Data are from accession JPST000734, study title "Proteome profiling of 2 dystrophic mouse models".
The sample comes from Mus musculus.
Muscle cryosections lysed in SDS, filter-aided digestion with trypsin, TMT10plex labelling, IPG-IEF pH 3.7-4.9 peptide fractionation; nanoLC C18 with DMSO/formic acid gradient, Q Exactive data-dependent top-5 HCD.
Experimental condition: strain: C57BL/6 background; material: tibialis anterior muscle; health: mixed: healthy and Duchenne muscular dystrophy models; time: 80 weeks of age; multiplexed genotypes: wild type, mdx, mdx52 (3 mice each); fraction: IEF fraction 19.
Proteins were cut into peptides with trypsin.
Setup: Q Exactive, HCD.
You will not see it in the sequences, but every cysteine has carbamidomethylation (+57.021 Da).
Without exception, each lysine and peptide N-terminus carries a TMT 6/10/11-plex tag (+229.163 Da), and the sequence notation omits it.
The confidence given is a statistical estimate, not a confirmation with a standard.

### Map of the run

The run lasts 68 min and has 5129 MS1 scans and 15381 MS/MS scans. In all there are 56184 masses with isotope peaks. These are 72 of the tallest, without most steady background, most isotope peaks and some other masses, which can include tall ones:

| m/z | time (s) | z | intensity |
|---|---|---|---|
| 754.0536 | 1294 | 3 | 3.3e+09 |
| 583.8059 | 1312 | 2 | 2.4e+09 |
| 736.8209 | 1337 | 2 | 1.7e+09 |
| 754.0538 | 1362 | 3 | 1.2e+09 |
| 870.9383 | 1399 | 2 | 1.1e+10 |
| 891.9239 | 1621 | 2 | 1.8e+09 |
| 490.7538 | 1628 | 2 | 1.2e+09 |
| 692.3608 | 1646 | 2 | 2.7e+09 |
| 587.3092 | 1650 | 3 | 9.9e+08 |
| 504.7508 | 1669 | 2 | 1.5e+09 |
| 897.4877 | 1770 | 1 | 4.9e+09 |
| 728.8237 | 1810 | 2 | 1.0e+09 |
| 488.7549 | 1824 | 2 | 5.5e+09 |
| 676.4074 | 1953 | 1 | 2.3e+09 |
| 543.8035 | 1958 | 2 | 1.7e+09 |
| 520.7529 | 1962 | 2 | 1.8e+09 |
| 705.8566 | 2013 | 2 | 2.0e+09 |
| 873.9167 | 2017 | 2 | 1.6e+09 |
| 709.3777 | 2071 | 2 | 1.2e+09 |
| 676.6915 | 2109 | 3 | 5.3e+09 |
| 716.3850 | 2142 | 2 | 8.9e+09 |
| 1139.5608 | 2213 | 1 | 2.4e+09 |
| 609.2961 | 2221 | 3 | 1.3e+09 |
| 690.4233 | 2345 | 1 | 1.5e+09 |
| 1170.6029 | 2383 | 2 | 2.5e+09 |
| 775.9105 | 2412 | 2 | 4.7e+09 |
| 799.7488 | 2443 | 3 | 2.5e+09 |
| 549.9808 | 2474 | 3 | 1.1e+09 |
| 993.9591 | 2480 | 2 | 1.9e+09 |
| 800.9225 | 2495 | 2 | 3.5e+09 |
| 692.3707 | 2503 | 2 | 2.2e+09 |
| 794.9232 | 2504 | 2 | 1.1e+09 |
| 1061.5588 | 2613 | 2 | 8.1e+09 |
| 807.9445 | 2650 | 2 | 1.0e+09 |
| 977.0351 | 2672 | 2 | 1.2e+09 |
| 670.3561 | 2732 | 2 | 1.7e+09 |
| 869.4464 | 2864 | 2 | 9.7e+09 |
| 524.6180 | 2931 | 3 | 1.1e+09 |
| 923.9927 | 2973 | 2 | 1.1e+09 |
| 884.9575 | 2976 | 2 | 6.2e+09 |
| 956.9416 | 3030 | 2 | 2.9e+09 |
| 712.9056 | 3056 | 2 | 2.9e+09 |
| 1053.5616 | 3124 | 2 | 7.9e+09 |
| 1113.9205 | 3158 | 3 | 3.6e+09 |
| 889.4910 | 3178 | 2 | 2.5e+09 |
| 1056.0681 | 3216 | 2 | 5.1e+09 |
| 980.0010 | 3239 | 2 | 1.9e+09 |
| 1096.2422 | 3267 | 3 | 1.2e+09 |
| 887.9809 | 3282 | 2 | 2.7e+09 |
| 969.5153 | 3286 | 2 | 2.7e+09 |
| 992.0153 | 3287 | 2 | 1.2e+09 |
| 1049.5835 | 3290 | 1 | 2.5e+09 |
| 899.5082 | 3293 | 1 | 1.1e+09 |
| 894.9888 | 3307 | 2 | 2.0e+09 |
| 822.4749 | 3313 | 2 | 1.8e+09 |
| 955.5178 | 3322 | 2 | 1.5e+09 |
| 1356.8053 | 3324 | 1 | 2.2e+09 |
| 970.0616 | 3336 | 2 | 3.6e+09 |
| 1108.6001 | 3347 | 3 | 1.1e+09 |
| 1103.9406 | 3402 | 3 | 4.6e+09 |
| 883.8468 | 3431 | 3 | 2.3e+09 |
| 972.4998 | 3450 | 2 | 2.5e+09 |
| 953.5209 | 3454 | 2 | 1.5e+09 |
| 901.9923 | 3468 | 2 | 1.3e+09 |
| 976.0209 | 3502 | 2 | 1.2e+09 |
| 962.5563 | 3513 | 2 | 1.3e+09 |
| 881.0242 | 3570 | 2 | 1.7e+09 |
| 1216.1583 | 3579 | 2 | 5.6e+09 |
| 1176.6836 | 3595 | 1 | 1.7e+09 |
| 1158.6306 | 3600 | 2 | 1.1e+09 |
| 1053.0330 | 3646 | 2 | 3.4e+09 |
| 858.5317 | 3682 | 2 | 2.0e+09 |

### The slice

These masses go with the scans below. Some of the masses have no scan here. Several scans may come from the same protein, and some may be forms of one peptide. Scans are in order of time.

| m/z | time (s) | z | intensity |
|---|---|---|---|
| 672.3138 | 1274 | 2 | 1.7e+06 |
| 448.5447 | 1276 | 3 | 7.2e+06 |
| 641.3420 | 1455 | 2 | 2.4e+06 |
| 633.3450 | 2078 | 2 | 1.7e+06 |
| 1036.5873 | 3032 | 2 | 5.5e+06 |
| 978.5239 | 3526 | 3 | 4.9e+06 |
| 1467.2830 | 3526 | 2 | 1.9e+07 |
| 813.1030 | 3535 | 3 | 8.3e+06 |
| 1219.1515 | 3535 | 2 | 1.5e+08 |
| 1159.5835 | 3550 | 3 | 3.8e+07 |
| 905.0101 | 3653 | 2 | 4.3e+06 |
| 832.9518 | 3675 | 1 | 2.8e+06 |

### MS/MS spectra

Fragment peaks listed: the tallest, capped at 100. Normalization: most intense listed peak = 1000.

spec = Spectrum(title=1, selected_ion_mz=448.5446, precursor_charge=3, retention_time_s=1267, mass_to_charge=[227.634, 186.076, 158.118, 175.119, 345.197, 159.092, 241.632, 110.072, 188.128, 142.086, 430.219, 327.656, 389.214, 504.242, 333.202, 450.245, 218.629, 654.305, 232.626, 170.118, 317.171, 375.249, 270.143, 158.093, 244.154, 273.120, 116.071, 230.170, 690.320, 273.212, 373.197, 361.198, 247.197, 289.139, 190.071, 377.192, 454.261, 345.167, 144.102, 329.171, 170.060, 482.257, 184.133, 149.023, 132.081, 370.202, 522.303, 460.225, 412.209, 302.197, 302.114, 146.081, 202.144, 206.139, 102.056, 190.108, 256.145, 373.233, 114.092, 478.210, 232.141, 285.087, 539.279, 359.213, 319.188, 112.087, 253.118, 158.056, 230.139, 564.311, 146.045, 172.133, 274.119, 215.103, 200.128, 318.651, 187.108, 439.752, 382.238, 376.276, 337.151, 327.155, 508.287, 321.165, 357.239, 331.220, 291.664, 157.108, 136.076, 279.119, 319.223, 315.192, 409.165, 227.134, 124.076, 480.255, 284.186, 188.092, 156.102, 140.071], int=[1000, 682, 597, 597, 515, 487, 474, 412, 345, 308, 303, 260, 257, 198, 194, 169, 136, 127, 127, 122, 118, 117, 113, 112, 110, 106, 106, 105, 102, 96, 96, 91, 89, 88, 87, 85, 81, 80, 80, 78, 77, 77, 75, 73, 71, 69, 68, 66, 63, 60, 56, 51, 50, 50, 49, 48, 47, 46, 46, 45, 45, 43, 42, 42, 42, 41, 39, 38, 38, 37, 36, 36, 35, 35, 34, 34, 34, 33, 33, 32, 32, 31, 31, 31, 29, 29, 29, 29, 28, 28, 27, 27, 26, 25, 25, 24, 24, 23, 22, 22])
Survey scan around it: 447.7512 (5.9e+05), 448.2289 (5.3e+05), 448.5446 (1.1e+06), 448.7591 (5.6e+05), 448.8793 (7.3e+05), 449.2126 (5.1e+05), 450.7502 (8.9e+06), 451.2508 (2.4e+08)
Marked peaks: 175.12 (y1), 389.21 (y3), 504.24 (y4), 690.32 (y5), 345.20 (b1), 482.26 (b2), 241.63 (b2^2+), 539.28 (b3), 270.14 (b3^2+), 654.31 (b4), 327.66 (b4^2+), 478.21 (b6^2+), 157.11 (y1-H2O), 158.09 (y1-NH3), 273.12 (y2-NH3), 337.15 (y5-NH3^2+), 232.63 (b2-H2O^2+), 318.65 (b4-H2O^2+), 454.26 (a2), 110.07 (imm H), 112.09 (imm R-NH3), 159.09 (imm W), 230.17 (cleaved tag)
ID: DHGDWDVDR, 99%

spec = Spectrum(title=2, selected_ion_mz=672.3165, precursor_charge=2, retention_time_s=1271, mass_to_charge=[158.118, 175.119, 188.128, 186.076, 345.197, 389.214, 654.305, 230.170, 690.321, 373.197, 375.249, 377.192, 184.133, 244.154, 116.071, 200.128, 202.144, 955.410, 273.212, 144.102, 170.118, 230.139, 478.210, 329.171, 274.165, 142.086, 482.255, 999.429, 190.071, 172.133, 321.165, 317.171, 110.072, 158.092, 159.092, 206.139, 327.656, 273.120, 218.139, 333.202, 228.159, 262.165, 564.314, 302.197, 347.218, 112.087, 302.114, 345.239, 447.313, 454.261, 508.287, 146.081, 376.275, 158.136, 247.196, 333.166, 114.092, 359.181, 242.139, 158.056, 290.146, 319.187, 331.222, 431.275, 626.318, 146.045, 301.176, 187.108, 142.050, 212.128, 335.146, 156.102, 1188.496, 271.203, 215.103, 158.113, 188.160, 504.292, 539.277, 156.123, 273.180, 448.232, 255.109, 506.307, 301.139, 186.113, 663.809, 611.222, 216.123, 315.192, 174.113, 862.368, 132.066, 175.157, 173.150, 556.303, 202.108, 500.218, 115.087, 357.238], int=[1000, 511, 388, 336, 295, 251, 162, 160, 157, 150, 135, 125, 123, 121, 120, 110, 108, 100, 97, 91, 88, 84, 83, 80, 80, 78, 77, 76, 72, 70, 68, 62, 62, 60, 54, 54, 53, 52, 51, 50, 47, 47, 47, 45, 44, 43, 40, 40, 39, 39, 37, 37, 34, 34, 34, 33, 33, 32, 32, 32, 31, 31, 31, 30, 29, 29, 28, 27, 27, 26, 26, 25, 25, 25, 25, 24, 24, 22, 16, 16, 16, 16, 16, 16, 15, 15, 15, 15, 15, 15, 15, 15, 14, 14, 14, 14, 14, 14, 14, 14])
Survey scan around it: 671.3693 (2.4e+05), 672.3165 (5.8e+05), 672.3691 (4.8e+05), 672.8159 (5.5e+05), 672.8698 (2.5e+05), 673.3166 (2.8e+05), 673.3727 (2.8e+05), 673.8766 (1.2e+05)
Same neutral mass as scan 1, at another charge and at about the same time. Recurring here: that scan's b2, b3, b4, b4^2+, b6^2+, y1, y3 and y5.
Marked peaks: 175.12 (y1), 290.15 (y2), 389.21 (y3), 690.32 (y5), 862.37 (y7), 999.43 (y8), 500.22 (y8^2+), 345.20 (b1), 482.26 (b2), 539.28 (b3), 654.31 (b4), 327.66 (b4^2+), 955.41 (b6), 478.21 (b6^2+), 158.09 (y1-NH3), 273.12 (y2-NH3), 454.26 (a2), 110.07 (imm H), 112.09 (imm R-NH3), 159.09 (imm W), 230.17 (cleaved tag)
ID: DHGDWDVDR, 99%

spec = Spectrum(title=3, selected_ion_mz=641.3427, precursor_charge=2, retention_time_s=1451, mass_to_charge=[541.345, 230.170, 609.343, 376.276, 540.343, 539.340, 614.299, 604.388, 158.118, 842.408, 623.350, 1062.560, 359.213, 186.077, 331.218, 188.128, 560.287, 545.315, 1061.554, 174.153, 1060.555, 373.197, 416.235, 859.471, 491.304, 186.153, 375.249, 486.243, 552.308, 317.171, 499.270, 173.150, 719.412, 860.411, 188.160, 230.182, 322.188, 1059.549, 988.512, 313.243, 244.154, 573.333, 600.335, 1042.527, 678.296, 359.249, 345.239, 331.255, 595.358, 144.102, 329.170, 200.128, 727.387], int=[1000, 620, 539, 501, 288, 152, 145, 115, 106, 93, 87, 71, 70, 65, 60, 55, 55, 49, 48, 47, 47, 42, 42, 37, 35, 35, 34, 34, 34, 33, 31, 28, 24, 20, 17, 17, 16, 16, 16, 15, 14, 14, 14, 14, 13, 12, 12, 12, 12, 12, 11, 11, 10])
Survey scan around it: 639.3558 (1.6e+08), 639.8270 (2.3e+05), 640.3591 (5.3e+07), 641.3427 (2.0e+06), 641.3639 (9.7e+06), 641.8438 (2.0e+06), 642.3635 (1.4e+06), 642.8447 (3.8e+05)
Marked peaks: 376.28 (y1), 491.30 (y2), 604.39 (y3), 719.41 (y4), 359.21 (b1), 416.24 (b2), 678.30 (b4), 359.25 (y1-NH3), 859.47 (y6-CH4SO), 499.27 (b3-CH4SO), 614.30 (b4-CH4SO), 727.39 (b5-CH4SO), 842.41 (b6-CH4SO), 331.22 (a1), 609.34 (precursor-CH4SO^2+), 230.17 (cleaved tag)
ID: EGM(+15.99)DLDK, 99%

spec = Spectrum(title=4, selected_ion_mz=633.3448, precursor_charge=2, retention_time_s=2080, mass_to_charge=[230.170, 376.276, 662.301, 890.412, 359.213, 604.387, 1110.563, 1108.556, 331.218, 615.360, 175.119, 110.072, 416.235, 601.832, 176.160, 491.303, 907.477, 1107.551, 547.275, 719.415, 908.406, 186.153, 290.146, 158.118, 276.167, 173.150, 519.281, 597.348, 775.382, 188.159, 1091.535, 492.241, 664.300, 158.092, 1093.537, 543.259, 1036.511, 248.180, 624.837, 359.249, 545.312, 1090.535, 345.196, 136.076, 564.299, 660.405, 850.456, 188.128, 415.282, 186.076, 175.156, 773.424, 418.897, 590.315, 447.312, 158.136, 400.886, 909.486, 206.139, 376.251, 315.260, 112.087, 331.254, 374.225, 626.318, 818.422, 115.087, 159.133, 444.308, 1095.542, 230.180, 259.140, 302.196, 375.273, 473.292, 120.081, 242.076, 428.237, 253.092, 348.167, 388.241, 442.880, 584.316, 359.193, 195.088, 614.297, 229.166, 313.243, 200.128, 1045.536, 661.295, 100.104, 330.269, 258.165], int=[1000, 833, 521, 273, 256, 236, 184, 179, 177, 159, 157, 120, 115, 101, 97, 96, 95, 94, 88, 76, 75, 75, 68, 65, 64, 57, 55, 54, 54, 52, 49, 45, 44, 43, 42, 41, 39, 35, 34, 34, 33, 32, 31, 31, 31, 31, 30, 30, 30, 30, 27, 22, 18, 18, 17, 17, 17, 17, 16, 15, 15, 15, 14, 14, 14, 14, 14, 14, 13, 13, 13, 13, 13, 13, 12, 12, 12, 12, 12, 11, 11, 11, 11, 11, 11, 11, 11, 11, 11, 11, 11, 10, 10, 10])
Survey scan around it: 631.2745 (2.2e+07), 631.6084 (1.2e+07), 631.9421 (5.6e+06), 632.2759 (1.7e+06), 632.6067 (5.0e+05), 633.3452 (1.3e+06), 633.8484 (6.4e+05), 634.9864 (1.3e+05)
Against scan 3, this peptide measures about 16.00 Da lighter. Shared peaks include that scan's b1, b2, y1, y2, y3 and y4. Moved by the same mass: scan 3's b4 to 662.30.
Marked peaks: 376.28 (y1), 491.30 (y2), 604.39 (y3), 719.42 (y4), 850.46 (y5), 907.48 (y6), 359.21 (b1), 416.24 (b2), 547.28 (b3), 662.30 (b4), 775.38 (b5), 890.41 (b6), 359.25 (y1-NH3), 473.29 (y2-H2O), 331.22 (a1), 388.24 (a2), 519.28 (a3), 624.84 (precursor-NH3^2+), 230.17 (cleaved tag)
ID: EGMDLDK, 99%

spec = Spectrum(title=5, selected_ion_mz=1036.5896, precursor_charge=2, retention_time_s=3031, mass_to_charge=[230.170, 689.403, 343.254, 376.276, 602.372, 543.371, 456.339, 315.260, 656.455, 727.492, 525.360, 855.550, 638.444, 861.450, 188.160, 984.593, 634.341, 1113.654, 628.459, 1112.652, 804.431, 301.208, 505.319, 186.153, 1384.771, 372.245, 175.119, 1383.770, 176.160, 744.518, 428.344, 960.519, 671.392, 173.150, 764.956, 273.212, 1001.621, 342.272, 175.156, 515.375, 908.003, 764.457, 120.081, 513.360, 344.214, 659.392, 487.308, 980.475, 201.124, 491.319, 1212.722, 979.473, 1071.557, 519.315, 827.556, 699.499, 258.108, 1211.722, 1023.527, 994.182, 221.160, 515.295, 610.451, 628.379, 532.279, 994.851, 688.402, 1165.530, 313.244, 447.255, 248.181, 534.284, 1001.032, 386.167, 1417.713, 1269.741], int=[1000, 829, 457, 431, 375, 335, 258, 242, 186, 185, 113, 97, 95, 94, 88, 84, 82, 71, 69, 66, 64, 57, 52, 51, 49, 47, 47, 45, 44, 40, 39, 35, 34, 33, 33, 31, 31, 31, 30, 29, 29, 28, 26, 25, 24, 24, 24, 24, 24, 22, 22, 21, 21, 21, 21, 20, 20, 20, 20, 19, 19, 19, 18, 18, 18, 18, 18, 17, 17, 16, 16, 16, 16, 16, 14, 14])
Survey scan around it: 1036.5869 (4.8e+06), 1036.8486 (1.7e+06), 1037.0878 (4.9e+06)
Marked peaks: 376.28 (y1), 505.32 (y2), 602.37 (y3), 689.40 (y4), 804.43 (y5), 861.45 (y6), 960.52 (y7), 343.25 (b1), 456.34 (b2), 543.37 (b3), 656.46 (b4), 727.49 (b5), 855.55 (b6), 984.59 (b7), 1112.65 (b8), 1211.72 (b9), 1383.77 (b11), 487.31 (y2-H2O), 671.39 (y4-H2O), 1071.56 (y8-NH3), 525.36 (b3-H2O), 638.44 (b4-H2O), 315.26 (a1), 428.34 (a2), 515.38 (a3), 628.46 (a4), 699.50 (a5), 827.56 (a6), 201.12 (internal-LS), 258.11 (internal-QE), 386.17 (internal-QEQ), 230.17 (cleaved tag), 1113.65 (b8 isotope), 1212.72 (b9 isotope), 1384.77 (b11 isotope)
ID: ILSLAQEQVGN(+0.98)SPEK, 99%

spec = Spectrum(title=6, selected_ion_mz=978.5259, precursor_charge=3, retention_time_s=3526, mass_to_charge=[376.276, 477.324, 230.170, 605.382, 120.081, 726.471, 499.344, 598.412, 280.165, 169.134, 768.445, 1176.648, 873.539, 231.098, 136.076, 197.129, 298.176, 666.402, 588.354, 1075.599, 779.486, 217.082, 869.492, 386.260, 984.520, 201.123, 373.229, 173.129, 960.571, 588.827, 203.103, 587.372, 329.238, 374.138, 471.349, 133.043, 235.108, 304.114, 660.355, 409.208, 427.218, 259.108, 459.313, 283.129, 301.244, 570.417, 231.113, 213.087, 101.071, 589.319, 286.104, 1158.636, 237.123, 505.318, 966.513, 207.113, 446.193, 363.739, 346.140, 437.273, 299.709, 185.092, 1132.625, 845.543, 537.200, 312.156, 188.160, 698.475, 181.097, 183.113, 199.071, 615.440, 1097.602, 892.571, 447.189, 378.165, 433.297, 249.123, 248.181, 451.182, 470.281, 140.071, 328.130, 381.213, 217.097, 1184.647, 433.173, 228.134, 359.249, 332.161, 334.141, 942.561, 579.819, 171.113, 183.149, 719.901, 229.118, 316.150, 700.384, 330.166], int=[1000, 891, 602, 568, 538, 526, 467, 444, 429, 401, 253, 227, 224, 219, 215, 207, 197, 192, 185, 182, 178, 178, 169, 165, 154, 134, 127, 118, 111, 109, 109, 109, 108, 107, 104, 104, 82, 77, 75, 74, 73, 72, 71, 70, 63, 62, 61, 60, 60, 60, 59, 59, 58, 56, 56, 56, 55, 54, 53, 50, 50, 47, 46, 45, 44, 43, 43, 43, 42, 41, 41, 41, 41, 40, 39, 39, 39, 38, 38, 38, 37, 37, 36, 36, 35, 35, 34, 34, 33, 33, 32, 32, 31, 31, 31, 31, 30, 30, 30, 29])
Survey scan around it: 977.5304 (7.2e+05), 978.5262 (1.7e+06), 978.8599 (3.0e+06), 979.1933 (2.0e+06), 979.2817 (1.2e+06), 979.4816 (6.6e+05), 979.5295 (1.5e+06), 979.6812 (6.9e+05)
Marked peaks: 376.28 (y1), 477.32 (y2), 605.38 (y3), 768.45 (y4), 869.49 (y5), 984.52 (y6), 1097.60 (y7), 329.24 (b1), 386.26 (b2), 499.34 (b3), 598.41 (b4), 726.47 (b5), 873.54 (b6), 960.57 (b7), 1075.60 (b8), 1176.65 (b9), 359.25 (y1-NH3), 459.31 (y2-H2O), 587.37 (y3-H2O), 588.35 (y3-NH3), 966.51 (y6-H2O), 942.56 (b7-H2O), 1158.64 (b9-H2O), 301.24 (a1), 471.35 (a3), 570.42 (a4), 698.48 (a5), 845.54 (a6), 169.13 (internal-PV-CO), 171.11 (internal-GL), 173.13 (internal-VT-CO), 183.11 (internal-VT-H2O), 197.13 (internal-PV), 199.07 (internal-DT-H2O), 201.12 (internal-VT), 203.10 (internal-TE-CO), 207.11 (internal-FS-CO), 213.09 (internal-TE-H2O), 217.08 (internal-DT), 217.10 (internal-FS-H2O), 228.13 (internal-VQ), 229.12 (internal-LD), 231.10 (internal-TE), 235.11 (internal-FS), 280.17 (internal-TPV-H2O), 286.10 (internal-SDT-H2O), 298.18 (internal-TPV), 304.11 (internal-SDT), 312.16 (internal-VTE-H2O), 316.15 (internal-SLD), 330.17 (internal-VTE), 378.17 (internal-TEF), 427.22 (internal-PVTE), 451.18 (internal-FSDT), 101.07 (imm Q), 120.08 (imm F), 136.08 (imm Y), 230.17 (cleaved tag)
ID: VGLVQFSDTPVTEFSLDTYQTK, 99%

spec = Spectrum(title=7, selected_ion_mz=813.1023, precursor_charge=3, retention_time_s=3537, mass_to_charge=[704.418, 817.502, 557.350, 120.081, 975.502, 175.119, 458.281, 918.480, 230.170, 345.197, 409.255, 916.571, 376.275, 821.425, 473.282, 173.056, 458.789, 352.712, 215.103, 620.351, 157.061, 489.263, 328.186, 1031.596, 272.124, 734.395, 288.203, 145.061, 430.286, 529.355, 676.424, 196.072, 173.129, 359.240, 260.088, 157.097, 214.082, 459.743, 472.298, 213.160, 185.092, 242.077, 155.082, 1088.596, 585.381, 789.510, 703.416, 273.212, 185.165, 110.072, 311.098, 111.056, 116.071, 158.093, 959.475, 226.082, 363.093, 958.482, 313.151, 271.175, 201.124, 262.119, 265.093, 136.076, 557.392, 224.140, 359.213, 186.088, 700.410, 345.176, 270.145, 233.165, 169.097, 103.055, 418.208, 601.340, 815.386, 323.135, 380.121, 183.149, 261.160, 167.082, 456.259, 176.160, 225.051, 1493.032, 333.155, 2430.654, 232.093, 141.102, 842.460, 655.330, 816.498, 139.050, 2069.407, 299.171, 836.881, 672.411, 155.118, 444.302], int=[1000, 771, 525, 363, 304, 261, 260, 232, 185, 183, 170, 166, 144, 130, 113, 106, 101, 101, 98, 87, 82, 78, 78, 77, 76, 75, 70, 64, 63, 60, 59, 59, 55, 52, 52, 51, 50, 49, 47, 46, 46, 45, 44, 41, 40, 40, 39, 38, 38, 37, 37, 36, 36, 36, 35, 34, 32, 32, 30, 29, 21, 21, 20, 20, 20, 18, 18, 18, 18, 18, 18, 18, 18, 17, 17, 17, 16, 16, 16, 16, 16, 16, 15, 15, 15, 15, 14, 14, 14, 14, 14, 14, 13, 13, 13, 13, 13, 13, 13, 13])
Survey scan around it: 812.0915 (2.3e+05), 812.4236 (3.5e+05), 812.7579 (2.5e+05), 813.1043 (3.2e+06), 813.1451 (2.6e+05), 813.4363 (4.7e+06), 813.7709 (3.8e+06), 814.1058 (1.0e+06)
Marked peaks: 175.12 (y1), 288.20 (y2), 359.24 (y3), 473.28 (y4), 620.35 (y5), 734.40 (y6), 821.43 (y7), 918.48 (y8), 459.74 (y8^2+), 975.50 (y9), 345.20 (b1), 458.28 (b2), 557.35 (b3), 704.42 (b4), 817.50 (b5), 916.57 (b6), 1031.60 (b7), 158.09 (y1-NH3), 271.18 (y2-NH3), 456.26 (y4-NH3), 958.48 (y9-NH3), 430.29 (a2), 529.36 (a3), 676.42 (a4), 789.51 (a5), 145.06 (internal-GS), 155.08 (internal-GP), 157.10 (internal-PS-CO), 167.08 (internal-PS-H2O), 173.06 (internal-DG), 173.13 (internal-SL-CO), 185.09 (internal-PS), 185.17 (internal-IV-CO), 186.09 (internal-NA), 201.12 (internal-SL), 213.16 (internal-IV), 214.08 (internal-GSS-H2O), 215.10 (internal-VD), 232.09 (internal-GSS), 233.17 (internal-FL-CO), 242.08 (internal-DGS-H2O), 260.09 (internal-DGS), 261.16 (internal-FL), 262.12 (internal-NF), 272.12 (internal-VDG), 299.17 (internal-NAI), 328.19 (internal-LVD), 333.16 (internal-FNA), 345.18 (internal-SSLG), 120.08 (imm F), 230.17 (cleaved tag)
ID: DIVFLVDGSSSLGPSNFNAIR, 99%

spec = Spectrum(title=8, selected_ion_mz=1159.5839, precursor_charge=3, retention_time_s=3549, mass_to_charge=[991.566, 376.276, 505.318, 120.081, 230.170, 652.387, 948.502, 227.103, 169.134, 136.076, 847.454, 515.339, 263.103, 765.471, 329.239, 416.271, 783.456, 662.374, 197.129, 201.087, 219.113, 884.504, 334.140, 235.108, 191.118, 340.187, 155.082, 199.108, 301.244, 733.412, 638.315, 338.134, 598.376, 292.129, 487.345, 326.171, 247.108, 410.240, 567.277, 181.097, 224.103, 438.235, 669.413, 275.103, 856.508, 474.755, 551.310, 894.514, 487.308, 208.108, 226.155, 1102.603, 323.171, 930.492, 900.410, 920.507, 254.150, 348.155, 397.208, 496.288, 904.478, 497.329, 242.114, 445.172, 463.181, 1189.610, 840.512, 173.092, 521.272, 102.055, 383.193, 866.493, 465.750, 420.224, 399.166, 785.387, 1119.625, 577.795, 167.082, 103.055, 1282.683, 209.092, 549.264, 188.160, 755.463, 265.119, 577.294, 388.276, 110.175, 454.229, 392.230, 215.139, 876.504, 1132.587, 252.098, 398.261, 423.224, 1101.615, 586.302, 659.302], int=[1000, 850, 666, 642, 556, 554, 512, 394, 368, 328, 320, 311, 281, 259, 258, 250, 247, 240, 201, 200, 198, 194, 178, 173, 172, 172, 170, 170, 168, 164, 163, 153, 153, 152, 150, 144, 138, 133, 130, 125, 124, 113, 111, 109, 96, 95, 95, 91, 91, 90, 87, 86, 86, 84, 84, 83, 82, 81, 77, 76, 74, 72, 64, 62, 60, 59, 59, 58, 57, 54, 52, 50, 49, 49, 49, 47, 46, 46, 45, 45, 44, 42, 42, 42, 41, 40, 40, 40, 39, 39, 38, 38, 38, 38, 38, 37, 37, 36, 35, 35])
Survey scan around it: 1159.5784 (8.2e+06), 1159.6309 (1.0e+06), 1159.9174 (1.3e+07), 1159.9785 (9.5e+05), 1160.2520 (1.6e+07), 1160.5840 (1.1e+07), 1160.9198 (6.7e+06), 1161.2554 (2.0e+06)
Marked peaks: 376.28 (y1), 505.32 (y2), 652.39 (y3), 765.47 (y4), 894.51 (y5), 991.57 (y6), 496.29 (y6^2+), 1119.63 (y7), 1282.68 (y8), 329.24 (b1), 416.27 (b2), 515.34 (b3), 662.37 (b4), 733.41 (b5), 847.45 (b6), 948.50 (b7), 1132.59 (b9), 1189.61 (b10), 487.31 (y2-H2O), 876.50 (y5-H2O), 1101.62 (y7-H2O), 1102.60 (y7-NH3), 551.31 (y7-H2O^2+), 398.26 (b2-H2O), 497.33 (b3-H2O), 598.38 (b4-CH4SO), 669.41 (b5-CH4SO), 783.46 (b6-CH4SO), 884.50 (b7-CH4SO), 930.49 (b7-H2O), 301.24 (a1), 388.28 (a2), 487.35 (a3), 920.51 (a7), 155.08 (internal-GP), 169.13 (internal-PV-CO), 173.09 (internal-EA-CO), 181.10 (internal-TP-H2O), 191.12 (internal-AF-CO), 197.13 (internal-PV), 199.11 (internal-TP), 201.09 (internal-EA), 209.09 (internal-PE-H2O), 219.11 (internal-AF), 224.10 (internal-PSG-H2O), 227.10 (internal-PE), 235.11 (internal-FD-CO), 242.11 (internal-PSG), 254.15 (internal-GPV), 263.10 (internal-FD), 292.13 (internal-YQ), 326.17 (internal-PVE), 334.14 (internal-AFD), 340.19 (internal-PEL), 348.16 (internal-EAF), 383.19 (internal-GPVE), 397.21 (internal-PVEA), 438.24 (internal-PSGPV), 463.18 (internal-EAFD), 567.28 (internal-PSGPVE), 659.30 (internal-PVEAFD), 102.06 (imm E), 120.08 (imm F), 136.08 (imm Y), 230.17 (cleaved tag)
ID: VSVM(+15.99)ANTPSGPVEAFDFAEYQPELFEK, 99%

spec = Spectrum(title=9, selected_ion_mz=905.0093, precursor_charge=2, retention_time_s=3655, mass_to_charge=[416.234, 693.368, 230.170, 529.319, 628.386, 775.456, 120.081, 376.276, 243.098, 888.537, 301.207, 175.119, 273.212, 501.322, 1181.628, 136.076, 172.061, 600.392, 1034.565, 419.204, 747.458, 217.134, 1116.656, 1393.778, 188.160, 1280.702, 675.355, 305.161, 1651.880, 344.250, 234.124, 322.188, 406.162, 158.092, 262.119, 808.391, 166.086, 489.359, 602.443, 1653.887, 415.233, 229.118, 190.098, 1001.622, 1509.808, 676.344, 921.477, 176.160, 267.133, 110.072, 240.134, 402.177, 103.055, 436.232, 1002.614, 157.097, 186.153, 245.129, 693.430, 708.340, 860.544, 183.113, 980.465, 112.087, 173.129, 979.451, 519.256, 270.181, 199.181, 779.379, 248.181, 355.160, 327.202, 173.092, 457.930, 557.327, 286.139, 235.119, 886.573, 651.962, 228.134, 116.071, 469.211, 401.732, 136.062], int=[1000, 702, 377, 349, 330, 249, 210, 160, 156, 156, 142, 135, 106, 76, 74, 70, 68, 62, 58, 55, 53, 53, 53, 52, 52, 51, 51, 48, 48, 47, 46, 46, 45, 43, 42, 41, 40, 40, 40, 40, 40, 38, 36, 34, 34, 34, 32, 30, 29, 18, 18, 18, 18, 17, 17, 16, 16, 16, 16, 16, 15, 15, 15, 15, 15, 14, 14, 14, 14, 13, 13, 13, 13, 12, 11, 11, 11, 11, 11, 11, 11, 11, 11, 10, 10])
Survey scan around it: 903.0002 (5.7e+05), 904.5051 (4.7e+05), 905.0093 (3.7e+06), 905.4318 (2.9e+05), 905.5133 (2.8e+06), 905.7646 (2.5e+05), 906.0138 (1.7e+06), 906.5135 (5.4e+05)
Marked peaks: 175.12 (y1), 322.19 (y2), 436.23 (y3), 693.37 (y6), 808.39 (y7), 921.48 (y8), 1034.57 (y9), 1181.63 (y10), 1280.70 (y11), 1393.78 (y12), 301.21 (b1), 416.23 (b2), 529.32 (b3), 628.39 (b4), 775.46 (b5), 888.54 (b6), 1001.62 (b7), 1116.66 (b8), 158.09 (y1-NH3), 305.16 (y2-NH3), 419.20 (y3-NH3), 675.36 (y6-H2O), 676.34 (y6-NH3), 273.21 (a1), 501.32 (a3), 600.39 (a4), 747.46 (a5), 860.54 (a6), 228.13 (internal-IN), 229.12 (internal-DI), 234.12 (internal-NF-CO), 262.12 (internal-NF), 286.14 (internal-LDG), 112.09 (imm R-NH3), 120.08 (imm F), 230.17 (cleaved tag)
ID: ADIVFLLDGSINFR, 99%

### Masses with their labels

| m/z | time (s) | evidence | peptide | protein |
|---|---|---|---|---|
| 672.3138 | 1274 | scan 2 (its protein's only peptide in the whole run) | DHGDWDVDR | Creg1 (rests on one peptide) |
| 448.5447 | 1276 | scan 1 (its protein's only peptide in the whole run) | DHGDWDVDR | Creg1 (rests on one peptide) |
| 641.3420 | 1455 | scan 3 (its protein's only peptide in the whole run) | EGM(+15.99)DLDK | Fbxo40 (rests on one peptide) |
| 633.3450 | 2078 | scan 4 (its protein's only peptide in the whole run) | EGMDLDK | Fbxo40 (rests on one peptide) |
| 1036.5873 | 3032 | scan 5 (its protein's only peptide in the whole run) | ILSLAQEQVGN(+0.98)SPEK | C4b (or a close relative) (rests on one peptide) |
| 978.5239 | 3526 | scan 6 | VGLVQFSDTPVTEFSLDTYQTK | Col6a3 |
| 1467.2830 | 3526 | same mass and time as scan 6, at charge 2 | VGLVQFSDTPVTEFSLDTYQTK | Col6a3 |
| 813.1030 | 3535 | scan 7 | DIVFLVDGSSSLGPSNFNAIR | Col6a3 |
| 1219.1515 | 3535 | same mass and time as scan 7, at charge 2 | DIVFLVDGSSSLGPSNFNAIR | Col6a3 |
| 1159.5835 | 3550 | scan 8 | VSVM(+15.99)ANTPSGPVEAFDFAEYQPELFEK | Col6a3 |
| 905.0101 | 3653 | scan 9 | ADIVFLLDGSINFR | Col6a3 |
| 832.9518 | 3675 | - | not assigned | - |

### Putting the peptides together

- Scans 6, 7, 8 and 9: 4 peptides of Collagen alpha-3(VI) chain (Col6a3, E9PWQ3). These scans cover residues 444-464, 677-698, 1635-1648 and 1884-1910 of its 3284 residues.